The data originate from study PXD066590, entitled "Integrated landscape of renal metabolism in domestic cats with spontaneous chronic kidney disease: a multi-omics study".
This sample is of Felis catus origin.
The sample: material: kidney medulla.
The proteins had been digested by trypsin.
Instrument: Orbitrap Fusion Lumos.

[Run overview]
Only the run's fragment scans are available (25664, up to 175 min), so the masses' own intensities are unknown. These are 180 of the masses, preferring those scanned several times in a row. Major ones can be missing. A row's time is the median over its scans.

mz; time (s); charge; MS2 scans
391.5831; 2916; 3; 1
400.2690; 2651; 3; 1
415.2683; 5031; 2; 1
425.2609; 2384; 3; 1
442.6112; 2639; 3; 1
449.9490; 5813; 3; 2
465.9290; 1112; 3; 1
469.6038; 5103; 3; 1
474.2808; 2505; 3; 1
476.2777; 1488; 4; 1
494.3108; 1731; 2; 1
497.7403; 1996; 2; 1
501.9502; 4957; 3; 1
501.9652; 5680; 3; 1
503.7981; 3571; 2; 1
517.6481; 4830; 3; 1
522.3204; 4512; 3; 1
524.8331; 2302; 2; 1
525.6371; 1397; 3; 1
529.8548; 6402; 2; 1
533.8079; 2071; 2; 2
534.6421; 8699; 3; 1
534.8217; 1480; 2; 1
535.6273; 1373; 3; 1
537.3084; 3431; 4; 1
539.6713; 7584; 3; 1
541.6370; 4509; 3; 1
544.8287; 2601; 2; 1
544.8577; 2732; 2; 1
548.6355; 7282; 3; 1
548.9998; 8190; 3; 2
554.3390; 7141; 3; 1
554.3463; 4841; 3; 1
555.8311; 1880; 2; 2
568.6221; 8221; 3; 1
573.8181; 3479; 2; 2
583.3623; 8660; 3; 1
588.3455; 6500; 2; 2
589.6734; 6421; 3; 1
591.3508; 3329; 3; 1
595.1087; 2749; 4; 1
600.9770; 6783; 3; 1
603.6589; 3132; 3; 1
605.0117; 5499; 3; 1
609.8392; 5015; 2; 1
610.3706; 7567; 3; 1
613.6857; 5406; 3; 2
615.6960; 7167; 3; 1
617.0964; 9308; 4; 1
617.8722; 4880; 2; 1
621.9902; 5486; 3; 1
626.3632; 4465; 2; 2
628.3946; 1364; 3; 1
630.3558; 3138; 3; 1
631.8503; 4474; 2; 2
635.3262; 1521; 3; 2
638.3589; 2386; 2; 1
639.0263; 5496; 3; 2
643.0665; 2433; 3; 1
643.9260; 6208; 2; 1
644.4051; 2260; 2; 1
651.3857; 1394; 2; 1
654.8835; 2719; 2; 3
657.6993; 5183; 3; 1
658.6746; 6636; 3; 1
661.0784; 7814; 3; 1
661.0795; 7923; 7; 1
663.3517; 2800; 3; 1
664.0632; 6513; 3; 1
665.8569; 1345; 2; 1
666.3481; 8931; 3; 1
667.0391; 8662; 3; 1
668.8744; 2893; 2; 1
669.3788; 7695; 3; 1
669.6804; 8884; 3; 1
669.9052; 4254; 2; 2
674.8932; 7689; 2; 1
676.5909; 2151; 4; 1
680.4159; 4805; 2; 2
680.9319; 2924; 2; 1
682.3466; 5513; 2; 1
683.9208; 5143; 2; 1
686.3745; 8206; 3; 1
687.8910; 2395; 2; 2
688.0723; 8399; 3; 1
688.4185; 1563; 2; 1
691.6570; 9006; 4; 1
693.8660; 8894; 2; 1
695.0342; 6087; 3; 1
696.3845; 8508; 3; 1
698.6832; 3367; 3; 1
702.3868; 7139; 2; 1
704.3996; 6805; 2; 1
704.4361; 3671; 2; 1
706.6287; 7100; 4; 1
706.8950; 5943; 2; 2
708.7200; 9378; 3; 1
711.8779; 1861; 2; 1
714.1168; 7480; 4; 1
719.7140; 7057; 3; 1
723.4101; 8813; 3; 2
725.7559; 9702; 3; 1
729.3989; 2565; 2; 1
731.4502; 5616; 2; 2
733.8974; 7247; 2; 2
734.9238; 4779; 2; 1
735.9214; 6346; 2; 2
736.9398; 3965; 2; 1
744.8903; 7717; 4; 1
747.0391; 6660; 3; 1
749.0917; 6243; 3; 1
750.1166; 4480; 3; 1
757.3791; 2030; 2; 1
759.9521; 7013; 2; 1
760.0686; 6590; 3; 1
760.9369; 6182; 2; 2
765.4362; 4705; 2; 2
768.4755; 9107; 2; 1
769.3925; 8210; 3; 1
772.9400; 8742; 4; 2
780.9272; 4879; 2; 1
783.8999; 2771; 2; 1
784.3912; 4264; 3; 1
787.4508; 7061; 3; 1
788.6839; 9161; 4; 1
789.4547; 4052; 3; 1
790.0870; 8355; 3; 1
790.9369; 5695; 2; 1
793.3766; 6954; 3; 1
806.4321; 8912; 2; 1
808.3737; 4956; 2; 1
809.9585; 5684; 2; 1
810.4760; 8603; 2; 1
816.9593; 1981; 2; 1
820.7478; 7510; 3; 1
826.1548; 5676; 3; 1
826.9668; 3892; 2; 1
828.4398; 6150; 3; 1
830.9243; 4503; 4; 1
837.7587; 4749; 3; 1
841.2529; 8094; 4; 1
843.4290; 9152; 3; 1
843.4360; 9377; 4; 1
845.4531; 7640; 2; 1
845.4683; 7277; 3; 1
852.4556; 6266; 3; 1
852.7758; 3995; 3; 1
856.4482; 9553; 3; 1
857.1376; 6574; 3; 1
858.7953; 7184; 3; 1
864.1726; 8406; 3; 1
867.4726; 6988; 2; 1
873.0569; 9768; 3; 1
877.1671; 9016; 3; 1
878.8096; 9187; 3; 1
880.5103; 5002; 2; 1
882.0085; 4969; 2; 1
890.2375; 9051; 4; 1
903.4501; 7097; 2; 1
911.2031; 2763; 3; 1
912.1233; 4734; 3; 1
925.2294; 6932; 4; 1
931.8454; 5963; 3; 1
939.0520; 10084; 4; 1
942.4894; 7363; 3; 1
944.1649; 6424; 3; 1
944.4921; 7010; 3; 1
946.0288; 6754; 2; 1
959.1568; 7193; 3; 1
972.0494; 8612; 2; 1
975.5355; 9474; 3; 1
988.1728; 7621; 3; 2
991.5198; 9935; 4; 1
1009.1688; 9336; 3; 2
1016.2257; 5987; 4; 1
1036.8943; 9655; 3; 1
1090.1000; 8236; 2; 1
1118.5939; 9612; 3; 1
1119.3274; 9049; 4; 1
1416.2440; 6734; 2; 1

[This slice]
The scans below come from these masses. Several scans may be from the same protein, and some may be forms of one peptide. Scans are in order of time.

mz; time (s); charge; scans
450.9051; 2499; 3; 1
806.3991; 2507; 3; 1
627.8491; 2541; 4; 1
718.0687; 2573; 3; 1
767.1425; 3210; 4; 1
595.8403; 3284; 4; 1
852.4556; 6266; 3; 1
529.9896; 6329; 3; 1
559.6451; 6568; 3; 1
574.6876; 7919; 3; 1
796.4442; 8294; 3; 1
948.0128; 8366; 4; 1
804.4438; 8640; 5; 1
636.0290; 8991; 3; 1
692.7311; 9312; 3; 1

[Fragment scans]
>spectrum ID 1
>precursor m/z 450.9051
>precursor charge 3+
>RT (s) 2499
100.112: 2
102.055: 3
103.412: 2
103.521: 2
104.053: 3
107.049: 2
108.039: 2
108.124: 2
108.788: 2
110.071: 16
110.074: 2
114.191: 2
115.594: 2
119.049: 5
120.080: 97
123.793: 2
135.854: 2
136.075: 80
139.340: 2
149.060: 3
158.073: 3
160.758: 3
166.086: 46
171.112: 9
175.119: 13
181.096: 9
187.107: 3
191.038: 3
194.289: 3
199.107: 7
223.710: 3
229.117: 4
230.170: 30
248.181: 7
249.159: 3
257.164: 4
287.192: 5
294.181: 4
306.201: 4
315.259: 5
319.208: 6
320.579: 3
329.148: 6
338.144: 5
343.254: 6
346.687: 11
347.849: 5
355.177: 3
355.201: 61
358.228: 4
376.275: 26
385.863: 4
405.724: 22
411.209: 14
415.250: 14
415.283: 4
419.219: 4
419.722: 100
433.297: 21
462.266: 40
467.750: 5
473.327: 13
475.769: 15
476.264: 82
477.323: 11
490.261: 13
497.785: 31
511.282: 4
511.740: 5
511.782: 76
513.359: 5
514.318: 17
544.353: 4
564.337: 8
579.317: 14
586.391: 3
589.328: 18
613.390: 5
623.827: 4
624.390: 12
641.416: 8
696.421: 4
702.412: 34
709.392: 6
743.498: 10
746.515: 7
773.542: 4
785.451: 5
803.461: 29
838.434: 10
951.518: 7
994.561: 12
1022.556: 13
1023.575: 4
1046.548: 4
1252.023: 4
Peptide call: (tmt)-ARHDELAYF
Confidence: 0.98
Source protein: Cystatin domain-containing protein (A0ABI7ZNN2)
Interpreted peaks:
b(5)²⁺: 419.722
immonium F: 120.080
b(6)²⁺: 476.264
immonium Y: 136.075
b(7)²⁺: 511.782
b(4)²⁺: 355.201
y(1): 166.086
whole tag: 230.170
immonium H: 110.071
b(5)-NH3²⁺: 411.209
b(7): 1022.556
a(7): 994.561
b(4)-NH3²⁺: 346.687
b(5): 838.434
b(6): 951.518
y(2): 329.148
b(4): 709.392
b(6)-NH3²⁺: 467.750
immonium E: 102.055

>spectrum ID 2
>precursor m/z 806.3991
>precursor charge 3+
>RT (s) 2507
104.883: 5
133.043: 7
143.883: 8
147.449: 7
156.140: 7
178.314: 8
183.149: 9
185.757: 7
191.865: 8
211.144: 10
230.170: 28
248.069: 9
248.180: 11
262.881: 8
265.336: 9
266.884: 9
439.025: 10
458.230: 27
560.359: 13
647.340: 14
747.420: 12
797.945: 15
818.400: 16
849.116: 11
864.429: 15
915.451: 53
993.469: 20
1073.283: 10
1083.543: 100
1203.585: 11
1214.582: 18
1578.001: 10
Peptide call: C(cam)SVC(cam)K(tmt)EPIMPAPGQEETVR
Confidence: 0.90
Source protein: LIM zinc-binding domain-containing protein (LPP, A0ABI8AAJ6)
Interpreted peaks:
y(10): 1083.543
y(8): 915.451
whole tag: 230.170
y(8)²⁺: 458.230
b(6): 993.469
y(11): 1214.582
y(7): 818.400
b(5): 864.429
internal C(cam)K(tmt)E: 647.340
internal PI: 211.144
b(2): 248.069
internal PI-CO: 183.149
a(1): 133.043

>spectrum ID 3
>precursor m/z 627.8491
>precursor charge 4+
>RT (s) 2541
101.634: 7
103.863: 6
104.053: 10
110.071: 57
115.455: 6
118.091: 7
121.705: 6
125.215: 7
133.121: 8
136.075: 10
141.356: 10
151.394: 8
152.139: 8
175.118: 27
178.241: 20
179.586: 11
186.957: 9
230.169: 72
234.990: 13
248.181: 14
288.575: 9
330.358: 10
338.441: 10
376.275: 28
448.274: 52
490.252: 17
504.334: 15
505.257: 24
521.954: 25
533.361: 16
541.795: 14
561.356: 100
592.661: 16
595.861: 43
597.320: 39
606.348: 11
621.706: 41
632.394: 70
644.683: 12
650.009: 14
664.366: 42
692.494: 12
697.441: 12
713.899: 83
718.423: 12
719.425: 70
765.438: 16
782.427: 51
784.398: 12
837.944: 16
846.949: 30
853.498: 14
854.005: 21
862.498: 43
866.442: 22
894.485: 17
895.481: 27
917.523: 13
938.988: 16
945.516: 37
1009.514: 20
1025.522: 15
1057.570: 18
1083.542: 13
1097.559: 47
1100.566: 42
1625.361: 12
Peptide call: (tmt)-AFLASPEHVNRPINGN(deam)GK(tmt)Q
Confidence: 0.70
Lower-ranked matches: (tmt)-AFLASPEHVNRPIN(deam)GNGK(tmt)Q - 0.10; (tmt)-AFLASPEHVNRPINGNGK(tmt)Q(deam) - 0.05
Source protein: glutathione transferase (GSTP1, A0ABI7Z468)
Interpreted peaks for the leading candidate:
b(3): 561.356
y(11)²⁺: 713.899
whole tag: 230.169
b(5): 719.425
b(4): 632.394
immonium H: 110.071
b(2): 448.274
y(12)²⁺: 782.427
y(10)²⁺: 664.366
y(14)³⁺: 597.320
b(7): 945.516
y(13)²⁺: 846.949
y(14)²⁺: 895.481
y(12)³⁺: 521.954
y(8): 1057.570
y(13)-H2O²⁺: 837.944
y(15)²⁺: 938.988
b(14)³⁺: 592.661
a(3): 533.361
y(2): 504.334
b(8)²⁺: 541.795
b(16)³⁺: 650.009
a(7): 917.523

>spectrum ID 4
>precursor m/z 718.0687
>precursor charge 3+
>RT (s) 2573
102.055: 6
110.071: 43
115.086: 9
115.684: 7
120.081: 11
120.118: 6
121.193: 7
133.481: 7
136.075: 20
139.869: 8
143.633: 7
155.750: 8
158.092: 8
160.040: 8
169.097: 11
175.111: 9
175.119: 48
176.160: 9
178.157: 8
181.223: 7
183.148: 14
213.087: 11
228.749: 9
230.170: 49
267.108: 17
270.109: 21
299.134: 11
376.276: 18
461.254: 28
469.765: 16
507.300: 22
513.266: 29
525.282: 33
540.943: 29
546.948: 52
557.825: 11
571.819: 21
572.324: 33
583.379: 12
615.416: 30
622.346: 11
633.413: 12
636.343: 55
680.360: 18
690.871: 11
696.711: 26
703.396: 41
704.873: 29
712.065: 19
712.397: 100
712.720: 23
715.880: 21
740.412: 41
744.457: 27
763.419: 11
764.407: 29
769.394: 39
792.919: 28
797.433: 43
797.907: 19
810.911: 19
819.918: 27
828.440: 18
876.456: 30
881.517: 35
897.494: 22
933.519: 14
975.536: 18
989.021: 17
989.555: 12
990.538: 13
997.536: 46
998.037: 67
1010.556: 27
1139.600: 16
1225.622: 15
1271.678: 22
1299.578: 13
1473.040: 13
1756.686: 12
Peptide call: (tmt)-TLREQGVEEHETLLLR
Confidence: 0.99
Source protein: Talin 1 (TLN1, A0ABI7X3T2)
Interpreted peaks:
prec-NH3³⁺: 712.397
b(9)²⁺: 636.343
whole tag: 230.170
y(1): 175.119
immonium H: 110.071
b(11)²⁺: 769.394
y(7): 881.517
b(13)²⁺: 876.456
y(5): 615.416
b(10)²⁺: 704.873
y(6): 744.457
b(12)²⁺: 819.918
y(8): 1010.556
b(6)-NH3: 897.494
b(9): 1271.678
b(7)²⁺: 507.300
b(8)²⁺: 571.819
prec-H2O³⁺: 712.065
b(12)-H2O²⁺: 810.911
y(9): 1139.600
b(3)-NH3: 583.379
b(15)²⁺: 989.555
y(1)-NH3: 158.092
immonium E: 102.055

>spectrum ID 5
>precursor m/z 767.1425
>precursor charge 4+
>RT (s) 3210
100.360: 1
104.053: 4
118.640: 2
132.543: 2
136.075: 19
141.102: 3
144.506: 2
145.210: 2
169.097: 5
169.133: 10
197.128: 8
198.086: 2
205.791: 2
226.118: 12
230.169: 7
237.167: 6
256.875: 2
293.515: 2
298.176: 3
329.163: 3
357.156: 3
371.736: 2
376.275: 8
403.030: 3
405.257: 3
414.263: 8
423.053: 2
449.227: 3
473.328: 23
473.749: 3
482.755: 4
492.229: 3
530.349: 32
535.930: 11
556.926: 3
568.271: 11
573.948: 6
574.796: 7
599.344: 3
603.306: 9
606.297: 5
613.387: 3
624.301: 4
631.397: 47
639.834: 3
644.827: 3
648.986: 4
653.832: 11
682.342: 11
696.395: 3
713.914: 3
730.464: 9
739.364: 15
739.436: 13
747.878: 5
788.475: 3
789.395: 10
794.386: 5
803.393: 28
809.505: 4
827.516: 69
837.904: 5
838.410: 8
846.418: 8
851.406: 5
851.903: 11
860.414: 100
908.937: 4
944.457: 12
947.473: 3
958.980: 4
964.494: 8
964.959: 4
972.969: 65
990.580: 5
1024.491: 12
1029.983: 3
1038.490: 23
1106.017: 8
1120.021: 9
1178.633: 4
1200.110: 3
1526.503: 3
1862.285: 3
Peptide call: (tmt)-REQGYTPSGTGNQNPAGMYPVTGPK(tmt)
Confidence: 0.99
Source protein: LIM zinc-binding domain-containing protein (LPP, A0ABI8AAJ6)
Interpreted peaks:
b(14)²⁺: 860.414
y(6): 827.516
b(17)²⁺: 972.969
y(4): 631.397
y(3): 530.349
b(13)²⁺: 803.393
b(18)²⁺: 1038.490
y(2): 473.328
immonium Y: 136.075
b(12)²⁺: 739.364
internal PAG: 226.118
b(16)²⁺: 944.457
b(10)²⁺: 653.832
b(14)-NH3²⁺: 851.903
b(11)²⁺: 682.342
internal PV-CO: 169.133
b(19)²⁺: 1120.021
b(9)²⁺: 603.306
y(5): 730.464
y(1): 376.275
internal PV: 197.128
y(6)²⁺: 414.263
b(6): 964.494
b(8)²⁺: 574.796
whole tag: 230.169
y(2)²⁺: 237.167
internal PA: 169.097
y(7): 990.580
b(14)-H2O²⁺: 851.406
b(13)-H2O²⁺: 794.386
b(15)²⁺: 908.937
b(6)²⁺: 482.755
y(9): 1178.633
immonium M: 104.053
y(6)-H2O: 809.505
b(18)-NH3²⁺: 1029.983
y(4)-H2O: 613.387
b(6)-NH3: 947.473
internal PAGM: 357.156
b(10)-H2O²⁺: 644.827
y(6)-H2O²⁺: 405.257
b(6)-H2O²⁺: 473.749
internal PVT: 298.176
internal PA-CO: 141.102

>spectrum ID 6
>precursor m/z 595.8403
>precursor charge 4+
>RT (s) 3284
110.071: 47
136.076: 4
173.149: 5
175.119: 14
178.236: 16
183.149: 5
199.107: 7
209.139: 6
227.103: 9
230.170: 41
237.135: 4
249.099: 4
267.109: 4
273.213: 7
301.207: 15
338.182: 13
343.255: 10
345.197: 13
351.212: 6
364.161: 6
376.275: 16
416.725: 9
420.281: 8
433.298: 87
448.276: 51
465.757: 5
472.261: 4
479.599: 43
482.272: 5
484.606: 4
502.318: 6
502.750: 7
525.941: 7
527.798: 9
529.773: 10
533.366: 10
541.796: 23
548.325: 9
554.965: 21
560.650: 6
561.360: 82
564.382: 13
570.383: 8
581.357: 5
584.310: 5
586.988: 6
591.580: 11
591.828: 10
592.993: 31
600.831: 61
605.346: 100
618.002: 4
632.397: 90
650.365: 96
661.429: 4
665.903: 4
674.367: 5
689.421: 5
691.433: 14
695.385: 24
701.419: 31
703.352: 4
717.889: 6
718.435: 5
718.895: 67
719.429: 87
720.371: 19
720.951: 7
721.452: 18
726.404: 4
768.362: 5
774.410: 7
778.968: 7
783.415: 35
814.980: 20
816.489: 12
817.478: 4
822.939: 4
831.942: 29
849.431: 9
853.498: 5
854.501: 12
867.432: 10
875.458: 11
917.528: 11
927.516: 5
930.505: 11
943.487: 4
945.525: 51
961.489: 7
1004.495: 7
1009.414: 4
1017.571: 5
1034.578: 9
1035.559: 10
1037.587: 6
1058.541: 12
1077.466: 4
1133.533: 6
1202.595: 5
Peptide call: (tmt)-AFLASPEHVNRPINGN(deam)GK(tmt)
Confidence: 0.85
Lower-ranked matches: anything else - 0.15
Source protein: glutathione transferase (GSTP1, A0ABI7Z468)
Interpreted peaks:
y(4): 605.346
b(4): 632.397
b(5): 719.429
y(2): 433.298
b(3): 561.360
b(2): 448.276
b(7): 945.525
immonium H: 110.071
whole tag: 230.170
b(5)-H2O: 701.419
b(8)²⁺: 541.796
y(1): 376.275
b(1): 301.207
a(5): 691.433
b(6): 816.489
prec-NH3⁴⁺: 591.580
a(7): 917.528
a(3): 533.366
y(9)-NH3²⁺: 591.828
internal PE: 227.103
y(3): 548.325
a(2): 420.281
y(12)-NH3²⁺: 774.410
internal PE-CO: 199.107
a(1): 273.213
internal PEH: 364.161
internal HV-CO: 209.139
b(11)-NH3²⁺: 717.889
b(7)-H2O: 927.516
internal EH: 267.109
y(13)-NH3²⁺: 822.939
internal EH-H2O: 249.099
b(11)²⁺: 726.404
b(11)³⁺: 484.606
internal HV: 237.135

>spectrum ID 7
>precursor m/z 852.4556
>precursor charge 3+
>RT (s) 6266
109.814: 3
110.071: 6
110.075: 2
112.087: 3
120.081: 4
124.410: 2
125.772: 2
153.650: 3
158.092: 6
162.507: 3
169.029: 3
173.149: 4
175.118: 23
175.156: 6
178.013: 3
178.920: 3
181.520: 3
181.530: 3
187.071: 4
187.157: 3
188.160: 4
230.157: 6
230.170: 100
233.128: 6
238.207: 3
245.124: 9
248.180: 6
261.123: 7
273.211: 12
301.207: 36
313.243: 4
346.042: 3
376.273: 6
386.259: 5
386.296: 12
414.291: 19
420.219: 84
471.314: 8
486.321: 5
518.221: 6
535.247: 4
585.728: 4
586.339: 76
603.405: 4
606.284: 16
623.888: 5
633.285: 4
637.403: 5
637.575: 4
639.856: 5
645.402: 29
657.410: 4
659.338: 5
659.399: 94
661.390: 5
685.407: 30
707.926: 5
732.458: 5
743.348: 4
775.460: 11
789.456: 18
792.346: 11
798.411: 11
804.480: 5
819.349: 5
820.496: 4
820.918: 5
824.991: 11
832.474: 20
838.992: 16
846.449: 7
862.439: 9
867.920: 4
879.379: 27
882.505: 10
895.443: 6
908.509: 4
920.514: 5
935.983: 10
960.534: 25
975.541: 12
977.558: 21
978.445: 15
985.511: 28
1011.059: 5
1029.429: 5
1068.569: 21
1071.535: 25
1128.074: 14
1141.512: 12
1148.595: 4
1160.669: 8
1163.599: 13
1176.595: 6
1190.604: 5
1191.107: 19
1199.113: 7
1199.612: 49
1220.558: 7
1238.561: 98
Peptide call: (tmt)-AIGDVFQK(tmt)PYVSGEADSASR
Confidence: 0.99
Source protein: PPM-type phosphatase domain-containing protein (PPM1F, A0ABI8A8B7)
Interpreted peaks:
whole tag: 230.170
y(12): 1238.561
b(8)²⁺: 659.399
y(4): 420.219
b(4): 586.339
b(1): 301.207
b(5): 685.407
y(16)²⁺: 985.511
y(9): 879.379
b(7): 960.534
y(18)²⁺: 1071.535
y(1): 175.118
b(16)²⁺: 1068.569
b(6): 832.474
b(2): 414.291
b(10)²⁺: 789.456
y(6): 606.284
b(11)²⁺: 838.992
y(10): 978.445
y(19)²⁺: 1128.074
b(14)²⁺: 975.541
y(11): 1141.512
a(1): 273.211
a(2): 386.296
y(13)²⁺: 798.411
y(8): 792.346
b(12)²⁺: 882.505
y(15)²⁺: 935.983
y(14)²⁺: 862.439
y(2)-NH3: 245.124
b(3): 471.314
prec-H2O³⁺: 846.449
y(12)-H2O: 1220.558
internal PY: 261.123
y(1)-NH3: 158.092
internal PY-CO: 233.128
y(5)-NH3: 518.221
b(9)²⁺: 707.926
a(6): 804.480
b(15)²⁺: 1011.059
internal QK(tmt): 486.321
internal VFQK(tmt): 732.458
y(5): 535.247
a(5): 657.410
internal PYVSGE: 633.285
internal GE: 187.071
immonium F: 120.081
immonium R-NH3: 112.087

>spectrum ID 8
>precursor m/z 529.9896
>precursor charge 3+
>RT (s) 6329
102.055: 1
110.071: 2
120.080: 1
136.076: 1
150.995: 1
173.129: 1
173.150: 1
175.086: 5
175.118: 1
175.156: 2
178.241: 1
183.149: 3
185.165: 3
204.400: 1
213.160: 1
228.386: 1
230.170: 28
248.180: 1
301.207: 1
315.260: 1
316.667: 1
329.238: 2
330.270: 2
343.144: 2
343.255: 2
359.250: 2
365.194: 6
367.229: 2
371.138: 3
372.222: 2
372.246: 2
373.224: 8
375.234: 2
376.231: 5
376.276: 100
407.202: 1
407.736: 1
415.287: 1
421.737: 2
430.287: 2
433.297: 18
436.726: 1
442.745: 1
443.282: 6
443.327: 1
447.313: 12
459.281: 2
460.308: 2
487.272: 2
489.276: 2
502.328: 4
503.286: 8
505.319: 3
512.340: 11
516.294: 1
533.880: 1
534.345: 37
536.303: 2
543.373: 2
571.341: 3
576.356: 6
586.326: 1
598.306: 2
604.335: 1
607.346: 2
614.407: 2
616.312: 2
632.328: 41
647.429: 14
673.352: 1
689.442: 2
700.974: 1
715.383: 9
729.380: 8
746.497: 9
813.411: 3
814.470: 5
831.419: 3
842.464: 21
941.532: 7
Peptide call: (tmt)-AAMEPIVISAK(tmt)
Confidence: 0.99
Source protein: Talin 1 (TLN1, A0ABI7X3T2)
Interpreted peaks:
y(1): 376.276
b(4): 632.328
y(3): 534.345
whole tag: 230.170
b(6): 842.464
y(4): 647.429
y(2): 447.313
y(5): 746.497
b(5): 729.380
b(3): 503.286
b(7): 941.532
a(6): 814.470
internal IV-CO: 185.165
b(2): 372.246
y(1)-NH3: 359.250
immonium E: 102.055
b(1): 301.207
a(4): 604.335
internal IV: 213.160

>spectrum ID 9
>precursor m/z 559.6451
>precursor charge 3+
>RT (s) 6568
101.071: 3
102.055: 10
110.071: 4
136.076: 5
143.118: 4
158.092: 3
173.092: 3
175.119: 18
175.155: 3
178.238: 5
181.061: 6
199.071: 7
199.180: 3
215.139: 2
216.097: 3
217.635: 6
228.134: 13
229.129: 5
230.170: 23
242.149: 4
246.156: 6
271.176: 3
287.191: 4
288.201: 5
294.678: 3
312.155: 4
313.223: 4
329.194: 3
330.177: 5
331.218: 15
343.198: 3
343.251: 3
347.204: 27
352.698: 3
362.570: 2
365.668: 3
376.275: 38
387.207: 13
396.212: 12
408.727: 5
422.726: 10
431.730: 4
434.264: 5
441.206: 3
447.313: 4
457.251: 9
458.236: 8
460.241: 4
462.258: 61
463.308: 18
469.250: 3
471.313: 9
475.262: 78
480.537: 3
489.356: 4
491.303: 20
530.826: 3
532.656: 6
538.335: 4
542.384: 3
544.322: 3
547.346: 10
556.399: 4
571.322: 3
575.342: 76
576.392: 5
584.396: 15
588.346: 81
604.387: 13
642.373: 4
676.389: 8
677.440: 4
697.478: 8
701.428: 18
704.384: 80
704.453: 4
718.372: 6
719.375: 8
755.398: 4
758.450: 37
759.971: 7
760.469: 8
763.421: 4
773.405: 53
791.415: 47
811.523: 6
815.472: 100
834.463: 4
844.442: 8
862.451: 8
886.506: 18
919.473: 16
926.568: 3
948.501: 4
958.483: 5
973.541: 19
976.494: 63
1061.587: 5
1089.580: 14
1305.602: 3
Peptide call: (tmt)-TMLESAGGLIQTAR
Confidence: 0.99
Source protein: Talin 1 (TLN1, A0ABI7X3T2)
Interpreted peaks:
y(8): 815.472
y(5): 588.346
b(4): 704.384
y(4): 475.262
b(3): 575.342
b(8): 976.494
b(2): 462.258
b(5)-H2O: 773.405
b(5): 791.415
y(7): 758.450
y(3): 347.204
whole tag: 230.170
y(10): 973.541
y(9): 886.506
y(6): 701.428
y(1): 175.119
b(7): 919.473
b(1): 331.218
b(9): 1089.580
internal GGL: 228.134
immonium E: 102.055
a(3): 547.346
y(4)-H2O: 457.251
y(4)-NH3: 458.236
b(6)-H2O: 844.442
b(6): 862.451
a(4): 676.389
y(2): 246.156
y(3)-NH3: 330.177
y(2)-NH3: 229.129
a(2): 434.264
b(8)-H2O: 958.483
a(9): 1061.587
internal IQ: 242.149
a(8): 948.501
a(5): 763.421
a(6): 834.463
y(5)²⁺: 294.678
y(5)-NH3: 571.322
y(1)-NH3: 158.092
y(3)-H2O: 329.194
internal IQT: 343.198
internal SAG: 216.097
immonium Q: 101.071
internal TA: 173.092

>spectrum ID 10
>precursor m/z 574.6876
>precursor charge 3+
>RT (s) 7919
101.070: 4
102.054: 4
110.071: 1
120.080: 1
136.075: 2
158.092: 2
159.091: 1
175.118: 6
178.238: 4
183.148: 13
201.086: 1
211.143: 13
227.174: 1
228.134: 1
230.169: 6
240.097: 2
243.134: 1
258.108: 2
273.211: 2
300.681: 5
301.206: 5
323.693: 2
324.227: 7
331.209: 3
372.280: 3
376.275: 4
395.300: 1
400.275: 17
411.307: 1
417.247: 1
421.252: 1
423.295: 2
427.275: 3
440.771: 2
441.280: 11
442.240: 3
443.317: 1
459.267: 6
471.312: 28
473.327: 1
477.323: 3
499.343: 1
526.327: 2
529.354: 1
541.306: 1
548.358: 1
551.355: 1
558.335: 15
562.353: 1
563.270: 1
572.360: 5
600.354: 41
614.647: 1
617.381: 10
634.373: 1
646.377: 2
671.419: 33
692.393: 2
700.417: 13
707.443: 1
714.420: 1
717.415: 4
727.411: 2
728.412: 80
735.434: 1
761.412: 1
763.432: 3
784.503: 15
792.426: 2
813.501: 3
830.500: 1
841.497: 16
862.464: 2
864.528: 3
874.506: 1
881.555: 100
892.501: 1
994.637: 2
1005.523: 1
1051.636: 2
Peptide call: (tmt)-AVAEQIPLLVQGVR
Confidence: 0.99
Source protein: Talin 1 (TLN1, A0ABI7X3T2)
Interpreted peaks:
y(8): 881.555
b(5): 728.412
b(4): 600.354
y(6): 671.419
b(3): 471.312
b(2): 400.275
b(6): 841.497
y(7): 784.503
y(5): 558.335
internal IP-CO: 183.148
a(5): 700.417
internal IP: 211.143
y(8)²⁺: 441.280
internal IPL: 324.227
y(4): 459.267
whole tag: 230.169
y(1): 175.118
b(1): 301.206
a(4): 572.360
immonium Q: 101.070
immonium E: 102.054
a(6): 813.501
y(4)-NH3: 442.240
y(3): 331.209
a(2): 372.280
y(8)-NH3: 864.528
y(9): 994.637
internal PLLV: 423.295
internal EQ-H2O: 240.097
b(8): 1051.636
a(1): 273.211
y(1)-NH3: 158.092
internal EQ: 258.108
internal AE: 201.086
a(3): 443.317
y(5)-NH3: 541.306
internal PLLVQ: 551.355
internal VQ: 228.134
internal LL: 227.174

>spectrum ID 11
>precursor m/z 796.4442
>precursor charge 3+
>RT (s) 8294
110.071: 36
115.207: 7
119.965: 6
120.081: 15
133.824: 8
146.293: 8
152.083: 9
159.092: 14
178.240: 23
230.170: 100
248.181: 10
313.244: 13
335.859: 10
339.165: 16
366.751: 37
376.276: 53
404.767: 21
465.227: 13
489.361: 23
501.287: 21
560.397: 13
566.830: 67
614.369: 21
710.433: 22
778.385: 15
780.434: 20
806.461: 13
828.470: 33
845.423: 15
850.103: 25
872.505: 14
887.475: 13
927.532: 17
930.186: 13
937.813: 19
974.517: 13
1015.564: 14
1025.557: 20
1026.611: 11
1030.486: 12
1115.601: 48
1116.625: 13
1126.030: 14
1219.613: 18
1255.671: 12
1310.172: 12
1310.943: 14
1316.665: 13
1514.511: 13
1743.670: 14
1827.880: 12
Peptide call: (tmt)-EAALVDVVNDGVEDLRSK(tmt)
Confidence: 0.90
Source protein: glutathione transferase (GSTP1, A0ABI7Z468)
Interpreted peaks:
whole tag: 230.170
y(8)²⁺: 566.830
y(1): 376.276
y(4)²⁺: 366.751
b(6): 828.470
b(4): 614.369
b(3): 501.287
y(12)²⁺: 780.434
b(7): 927.532
y(14)²⁺: 887.475
b(10): 1255.671
b(8): 1026.611

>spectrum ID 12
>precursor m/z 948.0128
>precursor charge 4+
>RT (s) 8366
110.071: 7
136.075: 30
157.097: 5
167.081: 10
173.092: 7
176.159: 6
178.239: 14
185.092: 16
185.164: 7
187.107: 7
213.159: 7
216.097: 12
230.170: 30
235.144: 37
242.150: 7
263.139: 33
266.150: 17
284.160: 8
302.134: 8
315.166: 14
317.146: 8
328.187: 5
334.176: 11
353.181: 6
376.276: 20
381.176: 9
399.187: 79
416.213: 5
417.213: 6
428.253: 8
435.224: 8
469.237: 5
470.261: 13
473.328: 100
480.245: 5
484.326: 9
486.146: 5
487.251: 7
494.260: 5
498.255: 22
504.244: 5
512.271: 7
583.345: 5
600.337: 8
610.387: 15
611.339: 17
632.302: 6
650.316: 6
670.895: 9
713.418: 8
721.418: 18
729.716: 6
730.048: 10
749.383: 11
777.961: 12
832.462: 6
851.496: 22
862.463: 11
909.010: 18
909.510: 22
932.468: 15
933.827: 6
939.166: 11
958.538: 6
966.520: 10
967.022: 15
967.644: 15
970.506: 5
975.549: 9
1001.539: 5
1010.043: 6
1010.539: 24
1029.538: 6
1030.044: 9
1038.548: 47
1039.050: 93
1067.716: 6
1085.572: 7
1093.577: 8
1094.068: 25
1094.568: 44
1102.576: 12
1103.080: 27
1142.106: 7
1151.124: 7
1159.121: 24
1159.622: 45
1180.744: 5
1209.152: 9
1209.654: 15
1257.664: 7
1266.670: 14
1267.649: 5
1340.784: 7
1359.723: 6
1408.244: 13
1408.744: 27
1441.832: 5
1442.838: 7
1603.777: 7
Peptide call: YVATSQVLLPSVDVLQGSDDFLTC(cam)NVK(tmt)HPK(tmt)
Confidence: 0.99
Source protein: Ig-like domain-containing protein (A0ABI7Y275)
Interpreted peaks:
y(2): 473.328
y(14)²⁺+i: 1039.050
internal PSVD: 399.187
y(14)²⁺: 1038.548
y(16)²⁺+i: 1159.622
y(15)-NH3²⁺+i: 1094.568
a(2): 235.144
b(2): 263.139
immonium Y: 136.075
whole tag: 230.170
y(15)²⁺+i: 1103.080
y(15)-NH3²⁺: 1094.068
y(16)²⁺: 1159.121
y(11)²⁺+i: 909.510
y(10)²⁺: 851.496
internal PSVDV: 498.255
y(1): 376.276
y(8)²⁺: 721.418
y(11)²⁺: 909.010
internal PSVDVL: 611.339
internal PSV-H2O: 266.150
internal PS: 185.092
y(12)²⁺+i: 967.022
y(3): 610.387
y(4): 967.644
internal SQV: 315.166
y(15)²⁺: 1102.576
internal SQ: 216.097
y(9)²⁺: 777.961
b(3): 334.176
b(8): 862.463
b(7): 749.383
y(12)²⁺: 966.520
internal PS-H2O: 167.081
b(9): 975.549
y(7)²⁺: 670.895
y(4)²⁺: 484.326
y(14)-NH3²⁺: 1030.044
internal PSV: 284.160
b(4): 435.224
y(15)-H2O²⁺: 1093.577
internal SVD: 302.134
internal SQVL: 428.253
internal TSQ: 317.146
internal SV: 187.107
y(8)+i: 1442.838
immonium H: 110.071
internal LQ: 242.150
internal AT: 173.092
internal VL: 213.159
y(7): 1340.784
y(18)-NH3²⁺: 1257.664
internal VL-CO: 185.164
y(13)²⁺: 1010.043
b(6): 650.316
y(14)-H2O²⁺: 1029.538
b(6)-H2O: 632.302
b(4)-H2O: 417.213
internal TSQV: 416.213
internal PS-CO: 157.097
y(8): 1441.832
internal DVL: 328.187
b(5)-H2O: 504.244

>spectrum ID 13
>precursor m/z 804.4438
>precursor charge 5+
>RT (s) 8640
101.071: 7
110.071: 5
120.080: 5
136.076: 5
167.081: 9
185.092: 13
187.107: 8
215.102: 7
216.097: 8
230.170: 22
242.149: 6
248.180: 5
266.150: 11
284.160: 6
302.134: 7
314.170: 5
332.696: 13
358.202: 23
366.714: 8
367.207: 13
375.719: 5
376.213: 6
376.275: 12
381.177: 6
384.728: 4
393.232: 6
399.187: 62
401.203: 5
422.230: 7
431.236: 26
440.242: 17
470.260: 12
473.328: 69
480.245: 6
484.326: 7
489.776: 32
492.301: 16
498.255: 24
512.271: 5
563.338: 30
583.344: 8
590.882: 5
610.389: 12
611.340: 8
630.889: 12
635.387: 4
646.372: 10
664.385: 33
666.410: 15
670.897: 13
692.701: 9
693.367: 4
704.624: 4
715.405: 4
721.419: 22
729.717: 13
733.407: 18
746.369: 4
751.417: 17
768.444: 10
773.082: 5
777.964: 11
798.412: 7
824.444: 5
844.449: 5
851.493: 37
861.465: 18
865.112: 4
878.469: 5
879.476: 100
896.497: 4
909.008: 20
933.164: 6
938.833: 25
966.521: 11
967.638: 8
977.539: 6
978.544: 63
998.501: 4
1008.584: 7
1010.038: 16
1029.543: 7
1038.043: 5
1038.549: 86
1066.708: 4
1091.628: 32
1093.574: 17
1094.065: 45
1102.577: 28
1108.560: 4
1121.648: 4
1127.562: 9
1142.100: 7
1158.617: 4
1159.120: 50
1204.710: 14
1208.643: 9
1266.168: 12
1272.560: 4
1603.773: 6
Against scan 12, this peptide measures about 229.16 Da heavier. Shared peaks include that scan's y(9)²⁺, y(10)²⁺, y(11)²⁺, y(12)²⁺, y(13)²⁺, y(14)²⁺, y(15)²⁺ and y(16)²⁺. Shifted by that mass: that scan's b(2) to 492.301, b(3) to 563.338, b(4) to 664.385, b(6) to 879.476, b(7) to 978.544.
Peptide call: (tmt)-YVATSQVLLPSVDVLQGSDDFLTC(cam)NVK(tmt)HPK(tmt)
Confidence: 0.99
Source protein: Ig-like domain-containing protein (A0ABI7Y275)
Interpreted peaks:
b(6): 879.476
y(14)²⁺: 1038.549
y(2): 473.328
b(7): 978.544
internal PSVD: 399.187
y(16)²⁺: 1159.120
y(15)-NH3²⁺: 1094.065
y(10)²⁺: 851.493
b(4): 664.385
b(8): 1091.628
b(3): 563.338
y(15)²⁺: 1102.577
y(21)³⁺: 938.833
internal PSVDV: 498.255
whole tag: 230.170
y(8)²⁺: 721.419
y(11)²⁺: 909.008
b(5)-H2O: 733.407
b(6)-H2O: 861.465
b(5): 751.417
y(15)-H2O²⁺: 1093.574
b(2): 492.301
y(13)²⁺: 1010.038
b(9): 1204.710
internal PS: 185.092
y(7)²⁺: 670.897
y(3): 610.389
y(1): 376.275
y(18)²⁺: 1266.168
internal PSV-H2O: 266.150
y(12)²⁺: 966.521
y(9)²⁺: 777.964
b(4)-H2O: 646.372
internal PS-H2O: 167.081
y(14)³⁺: 692.701
internal SQ: 216.097
internal SV: 187.107
internal PSVDVL: 611.340
y(4): 967.638
immonium Q: 101.071
y(4)²⁺: 484.326
internal VD: 215.102
internal SVD: 302.134
y(14)-H2O²⁺: 1029.543
internal PSV: 284.160
internal LQ: 242.149
b(1): 393.232
immonium H: 110.071
y(16)³⁺: 773.082
y(18)³⁺: 844.449
immonium Y: 136.076
y(6)²⁺: 590.882
internal VDV: 314.170
immonium F: 120.080
internal SVDV: 401.203
y(5): 1066.708

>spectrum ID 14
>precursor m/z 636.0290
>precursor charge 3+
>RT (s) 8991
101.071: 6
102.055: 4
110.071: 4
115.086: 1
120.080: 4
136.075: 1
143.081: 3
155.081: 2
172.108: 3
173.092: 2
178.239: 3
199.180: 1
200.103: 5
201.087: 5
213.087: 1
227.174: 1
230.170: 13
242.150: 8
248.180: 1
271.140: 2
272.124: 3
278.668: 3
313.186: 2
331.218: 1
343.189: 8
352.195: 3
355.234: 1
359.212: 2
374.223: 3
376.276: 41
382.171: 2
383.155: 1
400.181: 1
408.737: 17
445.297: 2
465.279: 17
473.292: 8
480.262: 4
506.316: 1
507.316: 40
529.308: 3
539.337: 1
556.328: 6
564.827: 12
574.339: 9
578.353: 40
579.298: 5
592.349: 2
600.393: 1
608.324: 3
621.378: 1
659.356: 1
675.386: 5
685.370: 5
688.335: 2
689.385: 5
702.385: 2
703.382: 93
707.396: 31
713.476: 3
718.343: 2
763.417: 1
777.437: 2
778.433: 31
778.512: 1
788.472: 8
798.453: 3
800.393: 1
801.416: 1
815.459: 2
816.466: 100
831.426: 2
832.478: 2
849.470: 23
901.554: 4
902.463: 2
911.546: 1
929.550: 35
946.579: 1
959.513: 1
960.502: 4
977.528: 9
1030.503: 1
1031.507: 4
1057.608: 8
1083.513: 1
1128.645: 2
Peptide call: (tmt)-GSVTELIQAAEAMK(tmt)
Confidence: 0.99
Source protein: Talin 1 (TLN1, A0ABI7X3T2)
Interpreted peaks:
b(6): 816.466
b(5): 703.382
y(1): 376.276
y(2): 507.316
y(3): 578.353
b(7): 929.550
y(4): 707.396
y(5): 778.433
y(6): 849.470
whole tag: 230.170
y(7): 977.528
b(4): 574.339
b(8): 1057.608
a(6): 788.472
internal IQ: 242.150
b(3): 473.292
immonium Q: 101.071
b(4)-H2O: 556.328
internal AE: 201.087
internal QA: 200.103
a(5): 675.386
b(5)-H2O: 685.370
y(4)-H2O: 689.385
y(7)-NH3: 960.502
y(7)-H2O²⁺: 480.262
immonium E: 102.055
a(7): 901.554
internal AA: 143.081
b(2): 374.223
b(6)-H2O: 798.453
internal QA-CO: 172.108
internal AAE: 272.124
internal AE-CO: 173.092
a(3): 445.297
internal QAA: 271.140
b(9): 1128.645
internal IQA: 313.186
internal LIQ: 355.234
b(7)-H2O: 911.546
internal QAAE: 400.181
y(7)-H2O: 959.513
internal LI-CO: 199.180
internal AA-CO: 115.086
internal LI: 227.174

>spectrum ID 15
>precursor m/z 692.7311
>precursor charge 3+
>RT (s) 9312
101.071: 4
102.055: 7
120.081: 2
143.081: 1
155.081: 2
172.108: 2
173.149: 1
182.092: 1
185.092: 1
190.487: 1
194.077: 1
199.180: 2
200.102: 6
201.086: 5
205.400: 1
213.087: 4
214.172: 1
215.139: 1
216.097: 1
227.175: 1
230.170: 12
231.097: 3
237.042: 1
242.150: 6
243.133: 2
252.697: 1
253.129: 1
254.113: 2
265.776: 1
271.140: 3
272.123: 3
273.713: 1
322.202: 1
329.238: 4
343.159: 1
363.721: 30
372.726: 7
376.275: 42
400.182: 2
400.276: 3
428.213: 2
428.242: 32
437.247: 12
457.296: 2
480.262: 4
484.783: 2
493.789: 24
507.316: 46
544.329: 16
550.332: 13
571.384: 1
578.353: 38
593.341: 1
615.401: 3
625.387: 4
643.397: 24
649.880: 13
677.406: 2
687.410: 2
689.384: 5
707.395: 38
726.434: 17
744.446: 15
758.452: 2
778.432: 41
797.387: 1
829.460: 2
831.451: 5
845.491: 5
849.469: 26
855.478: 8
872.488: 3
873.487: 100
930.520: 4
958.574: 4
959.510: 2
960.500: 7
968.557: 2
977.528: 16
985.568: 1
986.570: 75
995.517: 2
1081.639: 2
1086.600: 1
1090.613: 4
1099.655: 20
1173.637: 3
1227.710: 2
Relative to scan 14, this peptide measures about 170.11 Da heavier. The peaks in common include that scan's y(1), y(2), y(3), y(4), y(5), y(6) and y(7). Shifted by that mass: that scan's b(2) to 544.329 (b(4) here), b(3) to 643.397 (b(5) here), b(4) to 744.446 (b(6) here), b(5) to 873.487 (b(7) here), b(6) to 986.570 (b(8) here).
Peptide call: (tmt)-VAGSVTELIQAAEAMK(tmt)
Confidence: 0.99
Source protein: Talin 1 (TLN1, A0ABI7X3T2)
Interpreted peaks:
b(7): 873.487
b(8): 986.570
y(2): 507.316
y(1): 376.275
y(5): 778.432
y(4): 707.395
y(3): 578.353
y(6): 849.469
b(5): 643.397
b(9): 1099.655
b(6)-H2O: 726.434
y(7): 977.528
b(4): 544.329
b(6): 744.446
whole tag: 230.170
b(7)-H2O: 855.478
y(7)-NH3: 960.500
immonium E: 102.055
internal IQ: 242.150
internal QA: 200.102
internal AE: 201.086
a(7): 845.491
y(4)-H2O: 689.384
internal TE-H2O: 213.087
a(8): 958.574
y(7)-H2O²⁺: 480.262
y(8): 1090.613
immonium Q: 101.071
b(1): 329.238
b(5)-H2O: 625.387
internal AAE: 272.123
internal QAA: 271.140
a(5): 615.401
internal TE: 231.097
b(2): 400.276
b(3): 457.296
b(10): 1227.710
b(8)-H2O: 968.557
internal AAE-H2O: 254.113
internal LI-CO: 199.180
internal QA-CO: 172.108
y(7)-H2O: 959.510
b(9)-H2O: 1081.639
internal QAAE: 400.182
internal EL: 243.133
y(9)-H2O²⁺: 593.341
internal AA: 143.081
internal EL-CO: 215.139
internal LI: 227.175
internal AAEA: 343.159
internal AGS: 216.097

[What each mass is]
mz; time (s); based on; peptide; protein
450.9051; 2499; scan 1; (tmt)-ARHDELAYF; Cystatin domain-containing protein (A0ABI7ZNN2)
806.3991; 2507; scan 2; C(cam)SVC(cam)K(tmt)EPIMPAPGQEETVR; LPP
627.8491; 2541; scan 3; (tmt)-AFLASPEHVNRPINGN(deam)GK(tmt)Q (site uncertain); GSTP1
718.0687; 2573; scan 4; (tmt)-TLREQGVEEHETLLLR; TLN1
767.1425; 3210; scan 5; (tmt)-REQGYTPSGTGNQNPAGMYPVTGPK(tmt); LPP
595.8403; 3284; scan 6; (tmt)-AFLASPEHVNRPINGN(deam)GK(tmt); GSTP1
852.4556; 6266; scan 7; (tmt)-AIGDVFQK(tmt)PYVSGEADSASR; PPM1F
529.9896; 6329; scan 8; (tmt)-AAMEPIVISAK(tmt); TLN1
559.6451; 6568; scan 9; (tmt)-TMLESAGGLIQTAR; TLN1
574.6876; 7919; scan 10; (tmt)-AVAEQIPLLVQGVR; TLN1
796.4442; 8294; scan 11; (tmt)-EAALVDVVNDGVEDLRSK(tmt); GSTP1
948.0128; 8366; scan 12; YVATSQVLLPSVDVLQGSDDFLTC(cam)NVK(tmt)HPK(tmt); Ig-like domain-containing protein (A0ABI7Y275)
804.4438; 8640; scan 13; (tmt)-YVATSQVLLPSVDVLQGSDDFLTC(cam)NVK(tmt)HPK(tmt); Ig-like domain-containing protein (A0ABI7Y275)
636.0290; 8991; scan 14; (tmt)-GSVTELIQAAEAMK(tmt); TLN1
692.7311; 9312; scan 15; (tmt)-VAGSVTELIQAAEAMK(tmt); TLN1

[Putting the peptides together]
- Scans 2 and 5: 2 peptides of LIM zinc-binding domain-containing protein (LPP, A0ABI8AAJ6). These scans cover residues 353-377 and 561-579 of its 637 residues.
- Scans 3, 6 and 11: 3 peptides of glutathione transferase (GSTP1, A0ABI7Z468). These scans cover residues 314-331 and 420-438 of its 438 residues.
- Scans 4, 8, 9, 10, 14 and 15: 6 peptides of Talin 1 (TLN1, A0ABI7X3T2). These scans cover residues 179-194, 958-971, 1594-1618 and 2276-2291 of its 2541 residues.